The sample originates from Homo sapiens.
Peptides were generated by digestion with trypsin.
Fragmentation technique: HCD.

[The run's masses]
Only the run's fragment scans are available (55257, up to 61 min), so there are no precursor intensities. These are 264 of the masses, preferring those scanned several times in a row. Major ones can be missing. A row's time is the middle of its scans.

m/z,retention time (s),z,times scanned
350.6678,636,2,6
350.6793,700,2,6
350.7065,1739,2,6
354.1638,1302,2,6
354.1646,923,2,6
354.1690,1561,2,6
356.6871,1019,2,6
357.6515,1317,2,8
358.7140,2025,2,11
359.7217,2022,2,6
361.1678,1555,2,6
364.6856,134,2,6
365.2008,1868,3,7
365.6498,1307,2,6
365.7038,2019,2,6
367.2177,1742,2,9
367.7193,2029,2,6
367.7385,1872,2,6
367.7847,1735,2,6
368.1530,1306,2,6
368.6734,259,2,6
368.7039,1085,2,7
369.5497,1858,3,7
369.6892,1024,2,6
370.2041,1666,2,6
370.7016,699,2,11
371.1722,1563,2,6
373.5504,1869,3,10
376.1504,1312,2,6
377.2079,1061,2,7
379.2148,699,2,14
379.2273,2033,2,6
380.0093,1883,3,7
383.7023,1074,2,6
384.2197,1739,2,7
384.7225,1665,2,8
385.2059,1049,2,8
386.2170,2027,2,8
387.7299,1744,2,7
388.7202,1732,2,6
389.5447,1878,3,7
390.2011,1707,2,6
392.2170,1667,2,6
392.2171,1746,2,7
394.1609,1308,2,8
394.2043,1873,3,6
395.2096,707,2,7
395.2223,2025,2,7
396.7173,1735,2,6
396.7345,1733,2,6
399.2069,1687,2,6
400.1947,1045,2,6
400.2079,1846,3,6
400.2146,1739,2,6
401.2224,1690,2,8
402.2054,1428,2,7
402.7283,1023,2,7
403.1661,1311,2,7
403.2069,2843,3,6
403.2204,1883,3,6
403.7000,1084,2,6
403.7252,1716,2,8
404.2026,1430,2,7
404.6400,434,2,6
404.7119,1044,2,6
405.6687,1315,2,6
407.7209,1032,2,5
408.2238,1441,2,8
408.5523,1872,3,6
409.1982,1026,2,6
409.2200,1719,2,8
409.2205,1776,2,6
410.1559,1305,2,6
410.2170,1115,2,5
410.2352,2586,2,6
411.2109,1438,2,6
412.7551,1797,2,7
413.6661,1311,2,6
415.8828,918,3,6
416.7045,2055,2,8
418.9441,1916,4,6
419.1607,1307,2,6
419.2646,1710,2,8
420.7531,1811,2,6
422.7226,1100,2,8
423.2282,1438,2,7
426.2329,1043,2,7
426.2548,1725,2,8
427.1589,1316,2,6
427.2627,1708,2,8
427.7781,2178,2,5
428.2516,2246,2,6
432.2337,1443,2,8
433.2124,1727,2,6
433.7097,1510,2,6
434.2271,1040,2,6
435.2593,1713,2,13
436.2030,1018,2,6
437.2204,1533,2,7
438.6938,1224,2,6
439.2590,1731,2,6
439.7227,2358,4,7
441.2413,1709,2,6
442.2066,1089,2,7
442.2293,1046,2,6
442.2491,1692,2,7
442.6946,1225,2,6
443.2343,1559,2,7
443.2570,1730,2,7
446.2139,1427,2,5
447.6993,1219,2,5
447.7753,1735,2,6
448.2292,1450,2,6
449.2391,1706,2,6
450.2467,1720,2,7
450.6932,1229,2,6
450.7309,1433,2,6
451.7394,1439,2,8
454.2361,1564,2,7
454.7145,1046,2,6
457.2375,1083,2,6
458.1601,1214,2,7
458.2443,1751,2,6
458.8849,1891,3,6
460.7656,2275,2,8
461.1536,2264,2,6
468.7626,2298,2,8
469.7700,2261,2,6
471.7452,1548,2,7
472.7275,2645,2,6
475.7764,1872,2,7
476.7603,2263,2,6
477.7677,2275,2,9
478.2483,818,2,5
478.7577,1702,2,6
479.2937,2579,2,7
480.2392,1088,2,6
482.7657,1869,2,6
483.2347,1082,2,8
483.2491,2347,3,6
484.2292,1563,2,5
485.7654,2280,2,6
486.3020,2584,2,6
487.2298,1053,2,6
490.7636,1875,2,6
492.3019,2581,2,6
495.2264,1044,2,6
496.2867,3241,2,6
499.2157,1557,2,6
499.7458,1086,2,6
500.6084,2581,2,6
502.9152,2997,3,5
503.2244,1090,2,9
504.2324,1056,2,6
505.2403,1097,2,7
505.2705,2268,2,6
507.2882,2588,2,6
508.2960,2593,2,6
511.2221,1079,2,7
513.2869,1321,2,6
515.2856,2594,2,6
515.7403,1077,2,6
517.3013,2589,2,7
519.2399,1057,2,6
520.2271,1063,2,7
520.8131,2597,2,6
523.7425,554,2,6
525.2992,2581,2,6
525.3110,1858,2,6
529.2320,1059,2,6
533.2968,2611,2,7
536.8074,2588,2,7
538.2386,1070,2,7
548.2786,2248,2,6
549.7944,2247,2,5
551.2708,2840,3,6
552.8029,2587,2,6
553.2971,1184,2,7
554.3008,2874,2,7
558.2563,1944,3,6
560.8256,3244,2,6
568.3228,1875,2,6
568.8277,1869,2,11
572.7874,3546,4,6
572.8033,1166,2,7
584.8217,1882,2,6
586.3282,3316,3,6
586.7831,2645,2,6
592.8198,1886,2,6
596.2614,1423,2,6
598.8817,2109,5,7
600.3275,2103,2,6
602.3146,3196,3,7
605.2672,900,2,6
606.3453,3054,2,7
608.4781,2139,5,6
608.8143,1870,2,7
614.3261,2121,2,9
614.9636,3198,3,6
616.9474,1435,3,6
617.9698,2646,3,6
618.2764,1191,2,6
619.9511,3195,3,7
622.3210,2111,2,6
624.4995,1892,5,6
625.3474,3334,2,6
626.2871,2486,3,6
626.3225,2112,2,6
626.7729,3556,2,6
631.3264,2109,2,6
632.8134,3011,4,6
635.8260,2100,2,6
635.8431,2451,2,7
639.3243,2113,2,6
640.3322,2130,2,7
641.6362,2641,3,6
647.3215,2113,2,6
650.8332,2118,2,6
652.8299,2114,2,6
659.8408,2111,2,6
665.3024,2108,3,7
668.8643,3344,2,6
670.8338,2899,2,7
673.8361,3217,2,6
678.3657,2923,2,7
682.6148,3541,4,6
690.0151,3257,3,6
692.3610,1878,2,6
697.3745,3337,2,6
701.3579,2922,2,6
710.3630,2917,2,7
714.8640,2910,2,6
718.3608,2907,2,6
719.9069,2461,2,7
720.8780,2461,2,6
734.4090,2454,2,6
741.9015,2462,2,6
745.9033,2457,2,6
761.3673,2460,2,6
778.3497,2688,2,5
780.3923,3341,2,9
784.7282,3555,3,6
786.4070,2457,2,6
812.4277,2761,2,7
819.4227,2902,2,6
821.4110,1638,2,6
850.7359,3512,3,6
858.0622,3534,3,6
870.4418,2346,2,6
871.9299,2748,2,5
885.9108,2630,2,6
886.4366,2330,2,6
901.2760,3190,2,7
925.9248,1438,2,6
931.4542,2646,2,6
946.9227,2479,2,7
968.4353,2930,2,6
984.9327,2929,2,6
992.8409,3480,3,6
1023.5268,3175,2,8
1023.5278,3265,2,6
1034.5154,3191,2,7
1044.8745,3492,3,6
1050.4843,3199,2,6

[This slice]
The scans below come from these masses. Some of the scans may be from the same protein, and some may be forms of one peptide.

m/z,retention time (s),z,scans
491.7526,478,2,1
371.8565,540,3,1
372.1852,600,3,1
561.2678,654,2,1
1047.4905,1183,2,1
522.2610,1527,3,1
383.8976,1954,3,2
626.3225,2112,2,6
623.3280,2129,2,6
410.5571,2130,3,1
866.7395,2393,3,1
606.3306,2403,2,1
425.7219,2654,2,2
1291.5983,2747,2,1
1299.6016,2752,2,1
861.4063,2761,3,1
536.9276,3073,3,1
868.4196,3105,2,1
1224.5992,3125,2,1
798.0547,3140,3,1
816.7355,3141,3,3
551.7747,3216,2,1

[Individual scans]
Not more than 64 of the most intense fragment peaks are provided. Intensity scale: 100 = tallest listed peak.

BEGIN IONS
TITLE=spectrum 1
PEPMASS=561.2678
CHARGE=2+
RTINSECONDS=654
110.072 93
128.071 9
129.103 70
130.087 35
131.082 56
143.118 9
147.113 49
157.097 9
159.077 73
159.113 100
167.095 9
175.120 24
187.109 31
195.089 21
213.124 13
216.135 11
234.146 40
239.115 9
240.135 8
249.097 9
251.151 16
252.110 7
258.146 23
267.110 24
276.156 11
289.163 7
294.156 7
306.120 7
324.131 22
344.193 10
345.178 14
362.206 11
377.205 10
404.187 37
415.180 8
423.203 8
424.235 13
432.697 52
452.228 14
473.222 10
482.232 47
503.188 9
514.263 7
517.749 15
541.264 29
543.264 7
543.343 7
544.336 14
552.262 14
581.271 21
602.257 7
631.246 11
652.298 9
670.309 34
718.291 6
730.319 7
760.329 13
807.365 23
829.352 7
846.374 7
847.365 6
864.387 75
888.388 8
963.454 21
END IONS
Annotated peaks: no assignments
Best candidate: no peptide assigned

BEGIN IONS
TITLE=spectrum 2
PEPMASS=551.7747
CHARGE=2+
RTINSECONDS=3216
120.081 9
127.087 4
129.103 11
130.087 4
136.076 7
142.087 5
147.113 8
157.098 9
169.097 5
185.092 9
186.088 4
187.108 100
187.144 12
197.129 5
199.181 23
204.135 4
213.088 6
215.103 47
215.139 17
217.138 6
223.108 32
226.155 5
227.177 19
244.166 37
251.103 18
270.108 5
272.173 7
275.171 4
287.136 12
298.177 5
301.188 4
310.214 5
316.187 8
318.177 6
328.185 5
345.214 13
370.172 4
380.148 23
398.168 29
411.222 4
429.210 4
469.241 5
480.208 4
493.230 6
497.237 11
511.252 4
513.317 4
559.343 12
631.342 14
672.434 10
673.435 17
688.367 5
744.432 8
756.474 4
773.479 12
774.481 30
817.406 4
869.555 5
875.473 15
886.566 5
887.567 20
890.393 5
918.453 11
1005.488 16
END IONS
Annotated peaks:
* 147.11 = y1+
* 318.18 = y3+
* 688.37 = y6+
* 817.41 = y7+
* 918.45 = y8+
* 1005.49 = y9+
* 185.09 = b2+
* 129.10 = y1-H2O+
* 130.09 = y1-NH3+
* 429.21 = y4-NH3+
* 157.10 = a2+
Best candidate: PSTEELQGNK, very likely

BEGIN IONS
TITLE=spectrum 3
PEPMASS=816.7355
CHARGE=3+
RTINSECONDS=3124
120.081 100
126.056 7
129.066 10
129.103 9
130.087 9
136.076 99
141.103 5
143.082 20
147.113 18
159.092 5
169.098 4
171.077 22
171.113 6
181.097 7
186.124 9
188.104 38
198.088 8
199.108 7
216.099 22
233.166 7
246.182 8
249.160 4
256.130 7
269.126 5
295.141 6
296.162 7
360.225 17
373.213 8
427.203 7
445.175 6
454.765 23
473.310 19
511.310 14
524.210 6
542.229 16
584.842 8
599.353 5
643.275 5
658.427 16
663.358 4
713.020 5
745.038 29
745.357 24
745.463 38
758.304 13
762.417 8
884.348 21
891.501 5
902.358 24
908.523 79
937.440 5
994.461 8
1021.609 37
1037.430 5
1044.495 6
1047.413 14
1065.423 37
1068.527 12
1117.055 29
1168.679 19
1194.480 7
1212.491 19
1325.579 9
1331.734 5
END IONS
Annotated peaks:
* 147.11 = y1+
* 246.18 = y2+
* 360.23 = y3+
* 473.31 = y4+
* 658.43 = y5+
* 745.46 = y6+
* 908.52 = y7+
* 454.77 = y7++
* 1021.61 = y8+
* 511.31 = y8++
* 1168.68 = y9+
* 584.84 = y9++
* 1331.73 = y10+
* 1068.53 = y18++
* 1117.06 = y19++
* 745.04 = y19+++
* 216.10 = b2+
* 129.10 = y1-H2O+
* 130.09 = y1-NH3+
* 891.50 = y7-NH3+
* 198.09 = b2-H2O+
* 295.14 = b3-H2O+
* 188.10 = a2+
* 171.11 = internal TP-CO
* 181.10 = internal TP-H2O
* 199.11 = internal TP
* 296.16 = internal TPP
* 427.20 = internal PPTM
* 445.18 = internal PTMD
* 542.23 = internal PPTMD
* 643.28 = internal PPTMDT
* 120.08 = Imm-F
* 136.08 = Imm-Y
Best candidate: NTPPTMDTDGSYFLYSK[+57.0215]LNVK, very likely

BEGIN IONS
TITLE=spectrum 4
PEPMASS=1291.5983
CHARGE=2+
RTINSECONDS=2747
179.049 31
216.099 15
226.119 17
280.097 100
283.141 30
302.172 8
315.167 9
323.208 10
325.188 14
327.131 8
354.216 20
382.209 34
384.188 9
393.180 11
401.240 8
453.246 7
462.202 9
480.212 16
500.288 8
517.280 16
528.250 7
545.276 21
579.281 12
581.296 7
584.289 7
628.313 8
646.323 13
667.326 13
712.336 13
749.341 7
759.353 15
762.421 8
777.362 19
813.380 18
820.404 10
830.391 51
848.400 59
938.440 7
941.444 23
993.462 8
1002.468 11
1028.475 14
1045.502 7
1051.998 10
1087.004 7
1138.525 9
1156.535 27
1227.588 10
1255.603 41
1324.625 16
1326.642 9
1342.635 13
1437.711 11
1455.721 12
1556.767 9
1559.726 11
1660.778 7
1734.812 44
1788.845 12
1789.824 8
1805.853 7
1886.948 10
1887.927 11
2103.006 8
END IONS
Annotated peaks:
* 179.05 = y1+
* 280.10 = y2+
* 393.18 = y3+
* 480.21 = y4+
* 579.28 = y5+
* 1734.81 = y15+
* 1805.85 = y16+
* 283.14 = b3+
* 382.21 = b4+
* 545.28 = b5+
* 646.32 = b6+
* 777.36 = b7+
* 848.40 = b8+
* 1559.73 = b14+
* 1660.78 = b15+
* 1788.85 = b16+
* 938.44 = b17++
* 1002.47 = b18++
* 2103.01 = b19+
* 1052.00 = b19++
* 462.20 = y4-H2O+
* 528.25 = b5-NH3+
* 628.31 = b6-H2O+
* 759.35 = b7-H2O+
* 830.39 = b8-H2O+
* 993.46 = b18-H2O++
* 1087.00 = b20-NH3++
* 354.22 = a4+
* 517.28 = a5+
* 820.40 = a8+
* 216.10 = internal QS
* 226.12 = internal PQ
* 302.17 = internal SIT
* 315.17 = internal SQV
* 323.21 = internal PPK
* 325.19 = internal PQV
* 401.24 = internal VSIT
* 581.30 = internal PPKEE
* 712.34 = internal PPKEEM
Best candidate: GPQVYTMAPPKEEMTQSQVSITC[+57.0215], near certain

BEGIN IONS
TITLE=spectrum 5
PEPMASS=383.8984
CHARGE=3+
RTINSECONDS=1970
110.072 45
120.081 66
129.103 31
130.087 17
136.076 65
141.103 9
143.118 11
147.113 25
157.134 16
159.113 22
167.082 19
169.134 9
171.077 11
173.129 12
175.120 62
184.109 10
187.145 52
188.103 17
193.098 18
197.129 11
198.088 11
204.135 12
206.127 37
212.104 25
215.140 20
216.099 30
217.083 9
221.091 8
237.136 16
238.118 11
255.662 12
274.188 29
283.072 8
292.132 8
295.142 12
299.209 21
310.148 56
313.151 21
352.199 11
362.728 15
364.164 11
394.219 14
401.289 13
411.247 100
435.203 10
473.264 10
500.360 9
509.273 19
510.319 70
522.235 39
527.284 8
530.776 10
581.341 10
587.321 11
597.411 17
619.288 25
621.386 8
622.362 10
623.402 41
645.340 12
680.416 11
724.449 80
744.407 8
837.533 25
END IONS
Annotated peaks:
* 175.12 = y1+
* 274.19 = y2+
* 411.25 = y3+
* 206.13 = y3++
* 510.32 = y4+
* 255.66 = y4++
* 623.40 = y5+
* 724.45 = y6+
* 362.73 = y6++
* 837.53 = y7+
* 212.10 = b2+
* 313.15 = b3+
* 527.28 = b5+
* 394.22 = y3-NH3+
* 295.14 = b3-H2O+
* 509.27 = b5-H2O+
* 622.36 = b6-H2O+
* 184.11 = a2+
* 187.15 = internal TL-CO
* 188.10 = internal NT-CO
* 197.13 = internal TL-H2O
* 198.09 = internal NT-H2O
* 215.14 = internal TL
* 216.10 = internal NT
* 237.14 = internal VH
* 110.07 = Imm-H
Best candidate: PNTLTLVHVR, near certain
From: Nuclear pore complex protein Nup155 (NUP155, O75694)

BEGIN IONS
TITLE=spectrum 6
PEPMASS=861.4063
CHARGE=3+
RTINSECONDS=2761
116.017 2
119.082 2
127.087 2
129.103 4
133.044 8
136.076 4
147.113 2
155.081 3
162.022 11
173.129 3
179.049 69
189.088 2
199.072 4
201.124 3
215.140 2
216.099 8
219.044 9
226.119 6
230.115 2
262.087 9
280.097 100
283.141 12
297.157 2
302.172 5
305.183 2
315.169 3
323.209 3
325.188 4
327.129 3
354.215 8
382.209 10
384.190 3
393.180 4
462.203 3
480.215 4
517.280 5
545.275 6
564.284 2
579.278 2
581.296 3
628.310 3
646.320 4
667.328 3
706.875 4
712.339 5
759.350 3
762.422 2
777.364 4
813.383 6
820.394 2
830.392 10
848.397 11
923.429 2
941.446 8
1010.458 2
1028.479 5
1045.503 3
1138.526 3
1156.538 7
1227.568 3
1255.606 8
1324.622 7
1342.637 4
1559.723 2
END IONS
Same neutral mass as scan 4, in a different charge state and at about the same time. Recurring here: scan 4's b7+, b8+, b14+, y1+, y2+, y3+, y4+ and y5+.
Annotated peaks:
* 179.05 = y1+
* 280.10 = y2+
* 393.18 = y3+
* 480.22 = y4+
* 579.28 = y5+
* 155.08 = b2+
* 283.14 = b3+
* 382.21 = b4+
* 545.28 = b5+
* 646.32 = b6+
* 777.36 = b7+
* 848.40 = b8+
* 1559.72 = b14+
* 262.09 = y2-H2O+
* 462.20 = y4-H2O+
* 1010.46 = y18-H2O++
* 628.31 = b6-H2O+
* 759.35 = b7-H2O+
* 830.39 = b8-H2O+
* 127.09 = a2+
* 354.22 = a4+
* 517.28 = a5+
* 173.13 = internal SI-CO
* 201.12 = internal SI
* 215.14 = internal IT
* 216.10 = internal QS
* 226.12 = internal PQ
* 230.12 = internal TQ
* 297.16 = internal SQV-H2O
* 302.17 = internal SIT
* 315.17 = internal SQV
* 323.21 = internal PPK
* 325.19 = internal PQV
* 581.30 = internal PPKEE
* 712.34 = internal PPKEEM
* 133.04 = Imm-C(cam)
* 136.08 = Imm-Y
Best candidate: GPQVYTMAPPKEEMTQSQVSITC[+57.0215], near certain

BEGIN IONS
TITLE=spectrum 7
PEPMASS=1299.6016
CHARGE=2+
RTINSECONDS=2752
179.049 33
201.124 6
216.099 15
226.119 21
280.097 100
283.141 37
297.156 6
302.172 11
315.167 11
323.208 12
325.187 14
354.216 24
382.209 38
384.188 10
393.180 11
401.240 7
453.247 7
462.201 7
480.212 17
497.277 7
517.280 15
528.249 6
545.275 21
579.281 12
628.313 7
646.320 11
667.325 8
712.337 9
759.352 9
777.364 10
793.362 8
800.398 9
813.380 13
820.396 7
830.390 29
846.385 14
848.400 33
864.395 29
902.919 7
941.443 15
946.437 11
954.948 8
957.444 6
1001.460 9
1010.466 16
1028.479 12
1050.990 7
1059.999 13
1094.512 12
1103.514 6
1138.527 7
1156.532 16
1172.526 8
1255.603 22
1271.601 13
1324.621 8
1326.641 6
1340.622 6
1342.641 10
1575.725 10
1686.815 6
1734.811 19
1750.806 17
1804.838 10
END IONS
Relative to scan 6, the neutral mass is about 15.99 Da heavier. Recurring here: scan 6's b6+, b7+, b8+, y1+, y2+, y3+, y4+ and y5+. Shifted by that mass: scan 6's b14+ to 1575.73.
Annotated peaks:
* 179.05 = y1+
* 280.10 = y2+
* 393.18 = y3+
* 480.21 = y4+
* 579.28 = y5+
* 1750.81 = y15+
* 283.14 = b3+
* 382.21 = b4+
* 545.28 = b5+
* 646.32 = b6+
* 777.36 = b7+
* 848.40 = b8+
* 1575.73 = b14+
* 1804.84 = b16+
* 902.92 = b16++
* 946.44 = b17++
* 1010.47 = b18++
* 1060.00 = b19++
* 1103.51 = b20++
* 462.20 = y4-H2O+
* 1686.82 = y15-CH4SO+
* 528.25 = b5-NH3+
* 628.31 = b6-H2O+
* 759.35 = b7-H2O+
* 830.39 = b8-H2O+
* 1001.46 = b18-H2O++
* 1050.99 = b19-H2O++
* 1094.51 = b20-H2O++
* 354.22 = a4+
* 517.28 = a5+
* 201.12 = internal SI
* 216.10 = internal QS
* 226.12 = internal PQ
* 297.16 = internal SQV-H2O
* 302.17 = internal SIT
* 315.17 = internal SQV
* 323.21 = internal PPK
* 325.19 = internal PQV
* 401.24 = internal VSIT
Best candidate: GPQVYTMAPPKEEM[+15.9949]TQSQVSITC[+57.0215], likely / GPQVYTMAP[+15.9949]PKEEMTQSQVSITC[+57.0215], long shot / GPQVYTMAPP[+15.9949]KEEMTQSQVSITC[+57.0215], long shot
Positional isomers that this scan does not fully resolve.

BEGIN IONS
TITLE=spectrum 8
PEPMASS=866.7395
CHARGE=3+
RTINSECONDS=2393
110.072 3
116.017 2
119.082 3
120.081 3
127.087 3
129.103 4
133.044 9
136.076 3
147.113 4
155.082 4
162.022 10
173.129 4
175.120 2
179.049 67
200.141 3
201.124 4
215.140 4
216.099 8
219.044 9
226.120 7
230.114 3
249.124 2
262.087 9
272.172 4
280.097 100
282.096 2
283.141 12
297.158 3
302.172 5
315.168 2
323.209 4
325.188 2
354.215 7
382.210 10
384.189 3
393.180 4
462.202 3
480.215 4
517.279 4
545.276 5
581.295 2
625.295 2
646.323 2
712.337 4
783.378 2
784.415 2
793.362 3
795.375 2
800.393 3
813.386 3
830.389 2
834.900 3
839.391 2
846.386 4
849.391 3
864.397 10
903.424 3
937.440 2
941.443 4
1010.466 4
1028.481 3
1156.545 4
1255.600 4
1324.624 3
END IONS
Relative to scan 6, the neutral mass is about 16.00 Da heavier. Recurring here: that scan's b3+, b4+, b5+, b6+, y1+, y2+, y3+ and y4+. Moved by the same mass: scan 6's b7+ to 793.36, b8+ to 864.40.
Annotated peaks:
* 179.05 = y1+
* 280.10 = y2+
* 393.18 = y3+
* 480.22 = y4+
* 903.42 = y16++
* 155.08 = b2+
* 283.14 = b3+
* 382.21 = b4+
* 545.28 = b5+
* 646.32 = b6+
* 793.36 = b7+
* 864.40 = b8+
* 1010.47 = b18++
* 262.09 = y2-H2O+
* 462.20 = y4-H2O+
* 800.39 = b8-CH4SO+
* 846.39 = b8-H2O+
* 937.44 = b17-H2O++
* 127.09 = a2+
* 354.22 = a4+
* 517.28 = a5+
* 173.13 = internal SI-CO
* 201.12 = internal SI
* 215.14 = internal IT
* 216.10 = internal QS
* 226.12 = internal PQ
* 230.11 = internal TQ
* 297.16 = internal SQV-H2O
* 302.17 = internal SIT
* 315.17 = internal SQV
* 323.21 = internal PPK
* 325.19 = internal PQV
* 581.30 = internal PPKEE
* 712.34 = internal PPKEEM
* 133.04 = Imm-C(cam)
* 136.08 = Imm-Y
Best candidate: GPQVYTM[+15.9949]APPKEEMTQSQVSITC[+57.0215], near certain

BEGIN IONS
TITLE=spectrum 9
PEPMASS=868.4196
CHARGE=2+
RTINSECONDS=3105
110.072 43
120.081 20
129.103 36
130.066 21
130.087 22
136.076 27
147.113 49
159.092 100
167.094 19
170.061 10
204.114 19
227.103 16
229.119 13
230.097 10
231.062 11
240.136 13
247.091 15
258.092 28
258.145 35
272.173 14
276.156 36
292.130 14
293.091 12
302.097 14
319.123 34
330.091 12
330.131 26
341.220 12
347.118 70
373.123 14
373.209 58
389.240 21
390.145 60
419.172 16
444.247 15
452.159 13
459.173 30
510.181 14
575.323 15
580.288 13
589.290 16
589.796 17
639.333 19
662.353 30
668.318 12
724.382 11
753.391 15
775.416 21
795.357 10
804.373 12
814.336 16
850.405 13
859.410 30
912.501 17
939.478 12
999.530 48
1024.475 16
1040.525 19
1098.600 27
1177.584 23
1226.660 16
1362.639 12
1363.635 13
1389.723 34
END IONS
Annotated peaks:
* 147.11 = y1+
* 276.16 = y2+
* 389.24 = y3+
* 575.32 = y4+
* 662.35 = y5+
* 912.50 = y7+
* 999.53 = y8+
* 1098.60 = y9+
* 1226.66 = y10+
* 1389.72 = y11+
* 347.12 = b2+
* 510.18 = b3+
* 129.10 = y1-H2O+
* 130.09 = y1-NH3+
* 258.15 = y2-H2O+
* 319.12 = a2+
* 859.41 = precursor-H2O++
* 292.13 = internal YQ
* 452.16 = internal C[+57.0215]YQ
* 110.07 = Imm-H
* 136.08 = Imm-Y
* 159.09 = Imm-W
Best candidate: WC[+57.0215]YQVSHLSWLEK, near certain
From: Regulator of microtubule dynamics protein 3 (RMDN3, Q96TC7)

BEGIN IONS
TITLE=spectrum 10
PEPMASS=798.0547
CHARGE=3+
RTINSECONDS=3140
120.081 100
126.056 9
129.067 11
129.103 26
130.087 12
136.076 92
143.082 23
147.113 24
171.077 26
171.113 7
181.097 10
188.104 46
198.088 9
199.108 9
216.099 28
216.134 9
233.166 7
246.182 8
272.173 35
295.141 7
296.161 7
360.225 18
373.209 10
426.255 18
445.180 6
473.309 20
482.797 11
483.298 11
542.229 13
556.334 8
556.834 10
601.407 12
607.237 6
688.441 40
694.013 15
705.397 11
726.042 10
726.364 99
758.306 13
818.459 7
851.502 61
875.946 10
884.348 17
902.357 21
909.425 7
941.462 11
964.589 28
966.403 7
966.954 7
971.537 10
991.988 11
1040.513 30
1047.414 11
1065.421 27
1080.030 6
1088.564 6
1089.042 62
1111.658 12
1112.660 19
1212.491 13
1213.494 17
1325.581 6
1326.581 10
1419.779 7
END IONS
Annotated peaks:
* 147.11 = y1+
* 246.18 = y2+
* 360.23 = y3+
* 473.31 = y4+
* 601.41 = y5+
* 688.44 = y6+
* 851.50 = y7+
* 426.26 = y7++
* 964.59 = y8+
* 482.80 = y8++
* 1111.66 = y9+
* 556.33 = y9++
* 216.10 = b2+
* 129.10 = y1-H2O+
* 130.09 = y1-NH3+
* 1080.03 = y19-NH3++
* 198.09 = b2-H2O+
* 295.14 = b3-H2O+
* 188.10 = a2+
* 171.11 = internal TP-CO
* 181.10 = internal TP-H2O
* 199.11 = internal TP
* 216.13 = internal SK
* 296.16 = internal TPP
* 445.18 = internal PTMD
* 542.23 = internal PPTMD
* 120.08 = Imm-F
* 136.08 = Imm-Y
* 483.30 = y8++ iso1
* 556.83 = y9++ iso1
* 1112.66 = y9+ iso1
Best candidate: NTPPTMDTDGSYFLYSKLNVK at M+1, very likely

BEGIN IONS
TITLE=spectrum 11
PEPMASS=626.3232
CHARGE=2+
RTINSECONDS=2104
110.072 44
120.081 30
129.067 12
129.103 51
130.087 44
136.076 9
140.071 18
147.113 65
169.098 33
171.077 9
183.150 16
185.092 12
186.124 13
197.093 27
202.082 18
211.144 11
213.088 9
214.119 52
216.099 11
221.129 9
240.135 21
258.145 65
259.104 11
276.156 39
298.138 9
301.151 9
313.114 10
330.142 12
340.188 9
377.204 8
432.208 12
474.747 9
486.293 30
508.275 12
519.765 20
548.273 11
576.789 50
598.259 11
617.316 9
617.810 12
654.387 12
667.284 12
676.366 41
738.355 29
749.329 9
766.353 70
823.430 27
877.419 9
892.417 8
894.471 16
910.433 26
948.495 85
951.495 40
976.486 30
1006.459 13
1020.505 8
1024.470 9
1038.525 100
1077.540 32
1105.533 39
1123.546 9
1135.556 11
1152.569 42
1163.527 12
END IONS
Annotated peaks: no assignments
Best candidate: no confident match

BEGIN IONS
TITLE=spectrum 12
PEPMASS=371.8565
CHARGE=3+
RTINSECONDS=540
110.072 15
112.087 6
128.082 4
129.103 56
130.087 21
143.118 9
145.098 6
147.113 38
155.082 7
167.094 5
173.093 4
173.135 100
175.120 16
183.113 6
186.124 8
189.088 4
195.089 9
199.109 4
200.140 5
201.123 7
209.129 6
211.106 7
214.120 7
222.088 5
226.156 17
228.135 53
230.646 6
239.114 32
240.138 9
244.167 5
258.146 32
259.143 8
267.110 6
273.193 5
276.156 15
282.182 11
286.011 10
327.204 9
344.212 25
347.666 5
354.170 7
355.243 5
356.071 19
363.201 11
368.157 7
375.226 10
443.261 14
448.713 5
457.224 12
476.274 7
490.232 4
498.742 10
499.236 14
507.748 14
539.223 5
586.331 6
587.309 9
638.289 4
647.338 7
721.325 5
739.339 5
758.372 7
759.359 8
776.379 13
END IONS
Annotated peaks:
* 147.11 = y1+
* 276.16 = y2+
* 375.23 = y3+
* 476.27 = y4+
* 647.34 = y6+
* 776.38 = y7+
* 457.22 = y8++
* 507.75 = y9++
* 201.12 = b2+
* 638.29 = b6+
* 739.34 = b7+
* 129.10 = y1-H2O+
* 130.09 = y1-NH3+
* 258.15 = y2-H2O+
* 758.37 = y7-H2O+
* 759.36 = y7-NH3+
* 448.71 = y8-NH3++
* 498.74 = y9-H2O++
* 499.24 = y9-NH3++
* 183.11 = b2-H2O+
* 721.33 = b7-H2O+
* 368.16 = internal THE
* 110.07 = Imm-H
Best candidate: VTHEGNTVEK, near certain

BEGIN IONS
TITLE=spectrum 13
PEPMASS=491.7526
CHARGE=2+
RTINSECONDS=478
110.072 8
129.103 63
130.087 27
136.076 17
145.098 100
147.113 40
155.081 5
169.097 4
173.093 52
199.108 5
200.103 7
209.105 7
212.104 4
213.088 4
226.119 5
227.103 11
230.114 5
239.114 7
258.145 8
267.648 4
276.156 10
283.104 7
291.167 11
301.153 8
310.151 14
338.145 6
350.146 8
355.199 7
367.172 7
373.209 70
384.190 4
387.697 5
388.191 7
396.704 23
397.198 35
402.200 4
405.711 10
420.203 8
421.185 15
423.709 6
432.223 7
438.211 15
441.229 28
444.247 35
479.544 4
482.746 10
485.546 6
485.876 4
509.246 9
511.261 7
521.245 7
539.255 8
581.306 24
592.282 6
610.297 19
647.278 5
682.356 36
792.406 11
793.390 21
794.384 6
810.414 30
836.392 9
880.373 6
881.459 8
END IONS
Annotated peaks:
* 147.11 = y1+
* 276.16 = y2+
* 373.21 = y3+
* 444.25 = y4+
* 581.31 = y5+
* 682.36 = y6+
* 810.41 = y7+
* 405.71 = y7++
* 441.23 = y8++
* 173.09 = b2+
* 301.15 = b3+
* 402.20 = b4+
* 539.26 = b5+
* 610.30 = b6+
* 836.39 = b8+
* 129.10 = y1-H2O+
* 130.09 = y1-NH3+
* 258.15 = y2-H2O+
* 355.20 = y3-H2O+
* 792.41 = y7-H2O+
* 793.39 = y7-NH3+
* 396.70 = y7-H2O++
* 397.20 = y7-NH3++
* 432.22 = y8-H2O++
* 155.08 = b2-H2O+
* 384.19 = b4-H2O+
* 521.25 = b5-H2O+
* 592.28 = b6-H2O+
* 145.10 = a2+
* 511.26 = a5+
* 482.75 = precursor-H2O++
* 169.10 = internal AP
* 199.11 = internal PE-CO
* 200.10 = internal AQ
* 209.11 = internal HA
* 212.10 = internal QT-H2O
* 227.10 = internal PE
* 230.11 = internal QT
* 239.11 = internal TH
* 310.15 = internal THA
* 367.17 = internal QTH
* 438.21 = internal AQTH
* 110.07 = Imm-H
Best candidate: TAQTHAPEK, near certain

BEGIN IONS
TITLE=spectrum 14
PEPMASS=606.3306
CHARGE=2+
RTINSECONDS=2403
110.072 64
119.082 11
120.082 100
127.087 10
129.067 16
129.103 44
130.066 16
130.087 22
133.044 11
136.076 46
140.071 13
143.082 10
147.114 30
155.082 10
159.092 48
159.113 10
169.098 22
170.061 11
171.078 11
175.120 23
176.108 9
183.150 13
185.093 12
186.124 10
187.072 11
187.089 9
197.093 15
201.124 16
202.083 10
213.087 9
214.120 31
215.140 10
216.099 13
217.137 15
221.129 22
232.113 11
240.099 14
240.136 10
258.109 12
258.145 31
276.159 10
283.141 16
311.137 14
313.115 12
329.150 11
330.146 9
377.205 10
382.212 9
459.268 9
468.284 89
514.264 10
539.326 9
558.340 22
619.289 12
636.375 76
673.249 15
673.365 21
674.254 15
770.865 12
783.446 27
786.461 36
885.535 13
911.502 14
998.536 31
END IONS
Annotated peaks:
* 147.11 = y1+
* 258.15 = y2+
* 468.28 = y4+
* 539.33 = y5+
* 636.38 = y6+
* 783.45 = y7+
* 911.50 = y9+
* 998.54 = y10+
* 214.12 = b2+
* 129.10 = y1-H2O+
* 130.09 = y1-NH3+
* 240.14 = y2-H2O+
* 197.09 = b2-NH3+
* 283.14 = b3-H2O+
* 186.12 = a2+
* 216.10 = internal SGA
* 120.08 = Imm-F
Best candidate: VNSGAFPAPIE[-18.0106]K, very likely

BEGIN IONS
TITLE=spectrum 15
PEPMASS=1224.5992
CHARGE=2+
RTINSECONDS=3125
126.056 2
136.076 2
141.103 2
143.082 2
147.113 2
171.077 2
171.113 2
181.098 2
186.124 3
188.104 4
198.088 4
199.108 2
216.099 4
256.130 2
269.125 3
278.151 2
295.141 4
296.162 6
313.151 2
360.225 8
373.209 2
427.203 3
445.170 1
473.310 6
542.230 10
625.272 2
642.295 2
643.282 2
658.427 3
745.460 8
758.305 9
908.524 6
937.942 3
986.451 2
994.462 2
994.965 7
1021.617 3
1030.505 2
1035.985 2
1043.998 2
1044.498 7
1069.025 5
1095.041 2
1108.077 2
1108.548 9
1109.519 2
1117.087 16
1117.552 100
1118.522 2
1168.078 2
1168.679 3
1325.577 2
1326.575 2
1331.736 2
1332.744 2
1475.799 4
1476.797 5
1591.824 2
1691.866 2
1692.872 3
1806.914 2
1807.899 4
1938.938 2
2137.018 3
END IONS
Same neutral mass as scan 3, in a different charge state and at about the same time. The peaks in common include that scan's y3+, y4+, y5+, y6+, y7+, y8+, y9+ and y10+.
Annotated peaks:
* 147.11 = y1+
* 360.23 = y3+
* 473.31 = y4+
* 658.43 = y5+
* 745.46 = y6+
* 908.52 = y7+
* 1021.62 = y8+
* 1168.68 = y9+
* 1331.74 = y10+
* 1475.80 = y12+
* 1691.87 = y14+
* 1806.91 = y15+
* 216.10 = b2+
* 313.15 = b3+
* 642.30 = b6+
* 1108.55 = y19-NH3++
* 198.09 = b2-H2O+
* 295.14 = b3-H2O+
* 625.27 = b6-NH3+
* 1035.99 = b18-H2O++
* 188.10 = a2+
* 278.15 = internal TPP-H2O
* 296.16 = internal TPP
* 427.20 = internal PPTM
* 542.23 = internal PPTMD
* 643.28 = internal PPTMDT
* 136.08 = Imm-Y
* 1332.74 = y10+ iso1
* 1476.80 = y12+ iso1
* 1692.87 = y14+ iso1
Best candidate: NTPPTMDTDGSYFLYSK[+57.0215]LNVK, very likely

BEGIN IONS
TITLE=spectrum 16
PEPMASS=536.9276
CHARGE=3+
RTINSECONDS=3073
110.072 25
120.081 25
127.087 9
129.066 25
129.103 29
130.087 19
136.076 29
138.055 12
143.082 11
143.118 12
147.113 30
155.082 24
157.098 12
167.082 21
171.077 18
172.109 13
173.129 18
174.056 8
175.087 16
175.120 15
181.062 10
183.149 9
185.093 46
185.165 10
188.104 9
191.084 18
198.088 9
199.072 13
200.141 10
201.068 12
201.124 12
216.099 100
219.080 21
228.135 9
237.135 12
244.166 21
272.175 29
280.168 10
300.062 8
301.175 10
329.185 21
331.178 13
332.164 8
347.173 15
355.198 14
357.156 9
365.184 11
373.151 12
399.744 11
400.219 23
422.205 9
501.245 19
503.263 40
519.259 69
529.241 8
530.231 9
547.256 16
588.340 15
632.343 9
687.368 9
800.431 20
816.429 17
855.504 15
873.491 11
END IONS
Annotated peaks: no assignments
Best candidate: no confident match

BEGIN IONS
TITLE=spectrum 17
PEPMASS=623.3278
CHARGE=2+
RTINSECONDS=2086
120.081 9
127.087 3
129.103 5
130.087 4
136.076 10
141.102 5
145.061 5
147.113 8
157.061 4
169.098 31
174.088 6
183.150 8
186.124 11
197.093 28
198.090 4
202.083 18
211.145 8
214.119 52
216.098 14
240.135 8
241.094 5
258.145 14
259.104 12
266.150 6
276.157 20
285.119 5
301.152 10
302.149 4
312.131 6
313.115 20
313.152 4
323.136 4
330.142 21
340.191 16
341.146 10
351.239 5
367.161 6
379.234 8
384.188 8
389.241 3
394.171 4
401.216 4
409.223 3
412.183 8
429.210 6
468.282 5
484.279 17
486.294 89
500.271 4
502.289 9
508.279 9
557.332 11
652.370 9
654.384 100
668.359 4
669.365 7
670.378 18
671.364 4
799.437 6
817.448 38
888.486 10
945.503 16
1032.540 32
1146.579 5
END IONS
Compared with scan 14, the neutral mass is about 33.99 Da heavier. Recurring here: scan 14's b2+ and y1+. Moved by the same mass: scan 14's y6+ to 670.38, y7+ to 817.45, y9+ to 945.50, y10+ to 1032.54.
Annotated peaks:
* 147.11 = y1+
* 276.16 = y2+
* 389.24 = y3+
* 486.29 = y4+
* 557.33 = y5+
* 670.38 = y6+
* 817.45 = y7+
* 888.49 = y8+
* 945.50 = y9+
* 1032.54 = y10+
* 1146.58 = y11+
* 214.12 = b2+
* 301.15 = b3+
* 429.21 = b5+
* 129.10 = y1-H2O+
* 130.09 = y1-NH3+
* 258.15 = y2-H2O+
* 468.28 = y4-H2O+
* 652.37 = y6-H2O+
* 799.44 = y7-H2O+
* 197.09 = b2-NH3+
* 341.15 = b4-NH3+
* 412.18 = b5-NH3+
* 186.12 = a2+
* 401.22 = a5+
* 141.10 = internal AP-CO
* 145.06 = internal SG
* 169.10 = internal AP
* 174.09 = internal NS-CO
* 183.15 = internal PI-CO
* 198.09 = internal SGA-H2O
* 202.08 = internal NS
* 211.15 = internal PI
* 216.10 = internal SGA
* 241.09 = internal NSG-H2O
* 259.10 = internal NSG
* 330.14 = internal NSGA
* 340.19 = internal PIE
* 120.08 = Imm-F
Best candidate: VNSGAFP[+15.9949]APIEK, likely

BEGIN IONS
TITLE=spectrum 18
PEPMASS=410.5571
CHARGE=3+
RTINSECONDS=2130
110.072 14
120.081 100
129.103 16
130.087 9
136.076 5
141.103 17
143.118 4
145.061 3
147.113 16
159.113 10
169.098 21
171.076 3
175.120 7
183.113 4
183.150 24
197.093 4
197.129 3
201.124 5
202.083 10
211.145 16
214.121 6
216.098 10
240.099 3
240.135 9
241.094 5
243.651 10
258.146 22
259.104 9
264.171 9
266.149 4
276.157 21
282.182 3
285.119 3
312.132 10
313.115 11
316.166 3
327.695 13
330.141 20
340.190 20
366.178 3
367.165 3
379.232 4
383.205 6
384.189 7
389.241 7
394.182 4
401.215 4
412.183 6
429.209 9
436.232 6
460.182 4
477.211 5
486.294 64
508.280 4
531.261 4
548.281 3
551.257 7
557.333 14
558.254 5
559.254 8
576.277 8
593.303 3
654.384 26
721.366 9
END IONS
Relative to scan 14, this peptide measures about 18.00 Da heavier. Shared peaks include scan 14's b2+ and y1+. Shifted by that mass: that scan's y4+ to 486.29, y5+ to 557.33, y6+ to 654.38.
Annotated peaks:
* 147.11 = y1+
* 276.16 = y2+
* 389.24 = y3+
* 486.29 = y4+
* 243.65 = y4++
* 557.33 = y5+
* 654.38 = y6+
* 327.70 = y6++
* 214.12 = b2+
* 429.21 = b5+
* 576.28 = b6+
* 129.10 = y1-H2O+
* 130.09 = y1-NH3+
* 258.15 = y2-H2O+
* 197.09 = b2-NH3+
* 412.18 = b5-NH3+
* 559.25 = b6-NH3+
* 401.22 = a5+
* 548.28 = a6+
* 141.10 = internal PA-CO
* 145.06 = internal SG
* 169.10 = internal PA
* 183.15 = internal PI-CO
* 202.08 = internal NS
* 211.15 = internal PI
* 216.10 = internal SGA
* 241.09 = internal NSG-H2O
* 259.10 = internal NSG
* 266.15 = internal PAP
* 282.18 = internal API
* 316.17 = internal AFP
* 330.14 = internal NSGA
* 340.19 = internal PIE
* 379.23 = internal PAPI
* 508.28 = internal PAPIE
* 120.08 = Imm-F
Best candidate: VNSGAFPAPIEK, near certain

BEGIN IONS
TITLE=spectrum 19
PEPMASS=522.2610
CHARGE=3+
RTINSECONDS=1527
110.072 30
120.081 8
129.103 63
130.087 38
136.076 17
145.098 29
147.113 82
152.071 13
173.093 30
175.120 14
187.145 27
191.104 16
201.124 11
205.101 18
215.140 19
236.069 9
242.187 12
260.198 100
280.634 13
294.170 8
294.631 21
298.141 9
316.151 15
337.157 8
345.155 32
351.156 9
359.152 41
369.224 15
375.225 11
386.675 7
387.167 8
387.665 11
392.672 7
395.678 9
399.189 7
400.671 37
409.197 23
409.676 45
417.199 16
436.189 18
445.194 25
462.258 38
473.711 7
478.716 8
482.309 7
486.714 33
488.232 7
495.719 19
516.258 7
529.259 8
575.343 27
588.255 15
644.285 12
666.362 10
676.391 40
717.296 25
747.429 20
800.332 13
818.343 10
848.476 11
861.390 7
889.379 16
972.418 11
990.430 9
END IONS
Annotated peaks: no assignments
Best candidate: no confident match

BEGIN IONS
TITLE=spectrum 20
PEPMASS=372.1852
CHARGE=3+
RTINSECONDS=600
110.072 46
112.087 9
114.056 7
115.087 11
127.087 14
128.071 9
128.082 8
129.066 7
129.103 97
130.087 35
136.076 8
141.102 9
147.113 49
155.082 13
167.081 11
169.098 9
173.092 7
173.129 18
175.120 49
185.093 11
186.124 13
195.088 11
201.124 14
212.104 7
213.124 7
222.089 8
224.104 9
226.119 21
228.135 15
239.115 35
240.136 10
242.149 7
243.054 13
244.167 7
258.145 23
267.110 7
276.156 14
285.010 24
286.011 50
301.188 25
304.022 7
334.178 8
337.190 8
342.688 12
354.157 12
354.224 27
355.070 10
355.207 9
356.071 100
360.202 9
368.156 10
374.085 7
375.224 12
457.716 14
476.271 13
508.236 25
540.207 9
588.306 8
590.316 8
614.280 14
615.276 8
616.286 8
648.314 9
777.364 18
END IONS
Relative to scan 12, this peptide measures about 0.99 Da heavier. Shared peaks include scan 12's b2+, y1+, y2+, y3+ and y4+. Shifted by that mass, divided by the ion's charge: that scan's y7+ to 777.36, y8++ to 457.72, y9++ to 508.24.
Annotated peaks:
* 147.11 = y1+
* 276.16 = y2+
* 375.22 = y3+
* 476.27 = y4+
* 777.36 = y7+
* 457.72 = y8++
* 508.24 = y9++
* 201.12 = b2+
* 129.10 = y1-H2O+
* 130.09 = y1-NH3+
* 258.15 = y2-H2O+
* 173.13 = a2+
* 368.16 = internal THE
* 110.07 = Imm-H
Best candidate: VTHEGN[+0.9840]TVEK, likely

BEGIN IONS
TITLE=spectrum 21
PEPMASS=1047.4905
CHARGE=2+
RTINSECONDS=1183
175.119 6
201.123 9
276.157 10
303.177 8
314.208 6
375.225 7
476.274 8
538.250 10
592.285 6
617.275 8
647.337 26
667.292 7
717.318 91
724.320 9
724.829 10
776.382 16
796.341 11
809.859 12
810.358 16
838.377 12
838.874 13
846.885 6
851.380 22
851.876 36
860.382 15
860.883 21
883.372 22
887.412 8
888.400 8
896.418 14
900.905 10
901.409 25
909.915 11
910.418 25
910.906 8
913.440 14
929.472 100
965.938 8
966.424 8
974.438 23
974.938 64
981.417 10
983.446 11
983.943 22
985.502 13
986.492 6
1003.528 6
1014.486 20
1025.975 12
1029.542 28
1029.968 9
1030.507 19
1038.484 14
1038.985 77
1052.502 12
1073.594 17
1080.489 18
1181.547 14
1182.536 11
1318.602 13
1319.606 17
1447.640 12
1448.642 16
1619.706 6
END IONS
Compared with scan 12, this peptide measures about 980.42 Da heavier. Recurring here: scan 12's y2+, y3+, y4+, y6+ and y7+. Moved by the same mass: that scan's b2+ to 1181.55 (b10+ here).
Annotated peaks:
* 276.16 = y2+
* 375.23 = y3+
* 476.27 = y4+
* 647.34 = y6+
* 776.38 = y7+
* 913.44 = y8+
* 1014.49 = y9+
* 592.29 = b5+
* 981.42 = b8+
* 1080.49 = b9+
* 1181.55 = b10+
* 1318.60 = b11+
* 1447.64 = b12+
* 724.32 = b12++
* 809.86 = b14++
* 860.38 = b15++
* 909.92 = b16++
* 974.44 = b17++
* 896.42 = y8-NH3+
* 851.38 = b15-H2O++
* 851.88 = b15-NH3++
* 900.91 = b16-H2O++
* 901.41 = b16-NH3++
* 1052.50 = a9+
* 1038.48 = precursor-H2O++
* 1038.99 = precursor-NH3++
* 810.36 = b14++ iso1
* 860.88 = b15++ iso1
* 1319.61 = b11+ iso1
* 1448.64 = b12+ iso1
Best candidate: SRNSFTC[+57.0215]QVTHEGNTVEK, near certain

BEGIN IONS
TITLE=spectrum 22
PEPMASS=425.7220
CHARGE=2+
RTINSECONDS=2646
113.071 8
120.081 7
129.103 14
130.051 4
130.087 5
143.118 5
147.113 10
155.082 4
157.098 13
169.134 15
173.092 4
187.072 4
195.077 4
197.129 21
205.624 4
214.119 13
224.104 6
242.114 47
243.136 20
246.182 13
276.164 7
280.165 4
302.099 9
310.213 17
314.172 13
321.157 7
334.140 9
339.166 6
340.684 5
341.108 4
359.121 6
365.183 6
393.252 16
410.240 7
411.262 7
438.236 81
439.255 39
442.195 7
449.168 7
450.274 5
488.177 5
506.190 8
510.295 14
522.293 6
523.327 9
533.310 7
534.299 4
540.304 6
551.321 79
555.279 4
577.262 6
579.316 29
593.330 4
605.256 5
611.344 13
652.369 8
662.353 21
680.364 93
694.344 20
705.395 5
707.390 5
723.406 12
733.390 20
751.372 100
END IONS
Annotated peaks:
* 147.11 = y1+
* 246.18 = y2+
* 393.25 = y3+
* 522.29 = y4+
* 605.26 = b5+
* 129.10 = y1-H2O+
* 130.09 = y1-NH3+
* 173.09 = a2+
* 577.26 = a5+
* 120.08 = Imm-F
Best candidate: EAQEFVK, very likely
From: BAI1-associated protein 3 (BAIAP3, O94812)

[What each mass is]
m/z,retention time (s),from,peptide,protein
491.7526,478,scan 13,TAQTHAPEK,-
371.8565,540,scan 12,VTHEGNTVEK,-
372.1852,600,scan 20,VTHEGN[+0.9840]TVEK (uncertain),-
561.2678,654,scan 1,not assigned,-
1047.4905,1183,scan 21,SRNSFTC[+57.0215]QVTHEGNTVEK,-
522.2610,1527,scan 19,not assigned,-
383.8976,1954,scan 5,PNTLTLVHVR,NUP155
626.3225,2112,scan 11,not assigned,-
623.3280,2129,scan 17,VNSGAFP[+15.9949]APIEK (uncertain),-
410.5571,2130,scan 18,VNSGAFPAPIEK,-
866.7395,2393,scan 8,GPQVYTM[+15.9949]APPKEEMTQSQVSITC[+57.0215],-
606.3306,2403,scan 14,VNSGAFPAPIE[-18.0106]K,-
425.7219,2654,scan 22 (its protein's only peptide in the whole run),EAQEFVK,BAIAP3 (rests on one peptide)
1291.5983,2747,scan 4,GPQVYTMAPPKEEMTQSQVSITC[+57.0215],-
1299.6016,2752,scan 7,GPQVYTMAPPKEEM[+15.9949]TQSQVSITC[+57.0215] (site uncertain),-
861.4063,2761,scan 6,GPQVYTMAPPKEEMTQSQVSITC[+57.0215],-
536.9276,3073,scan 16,not assigned,-
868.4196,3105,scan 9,WC[+57.0215]YQVSHLSWLEK,RMDN3
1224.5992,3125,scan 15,NTPPTMDTDGSYFLYSK[+57.0215]LNVK,-
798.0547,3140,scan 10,NTPPTMDTDGSYFLYSKLNVK at M+1,-
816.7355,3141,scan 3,NTPPTMDTDGSYFLYSK[+57.0215]LNVK,-
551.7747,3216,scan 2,PSTEELQGNK,-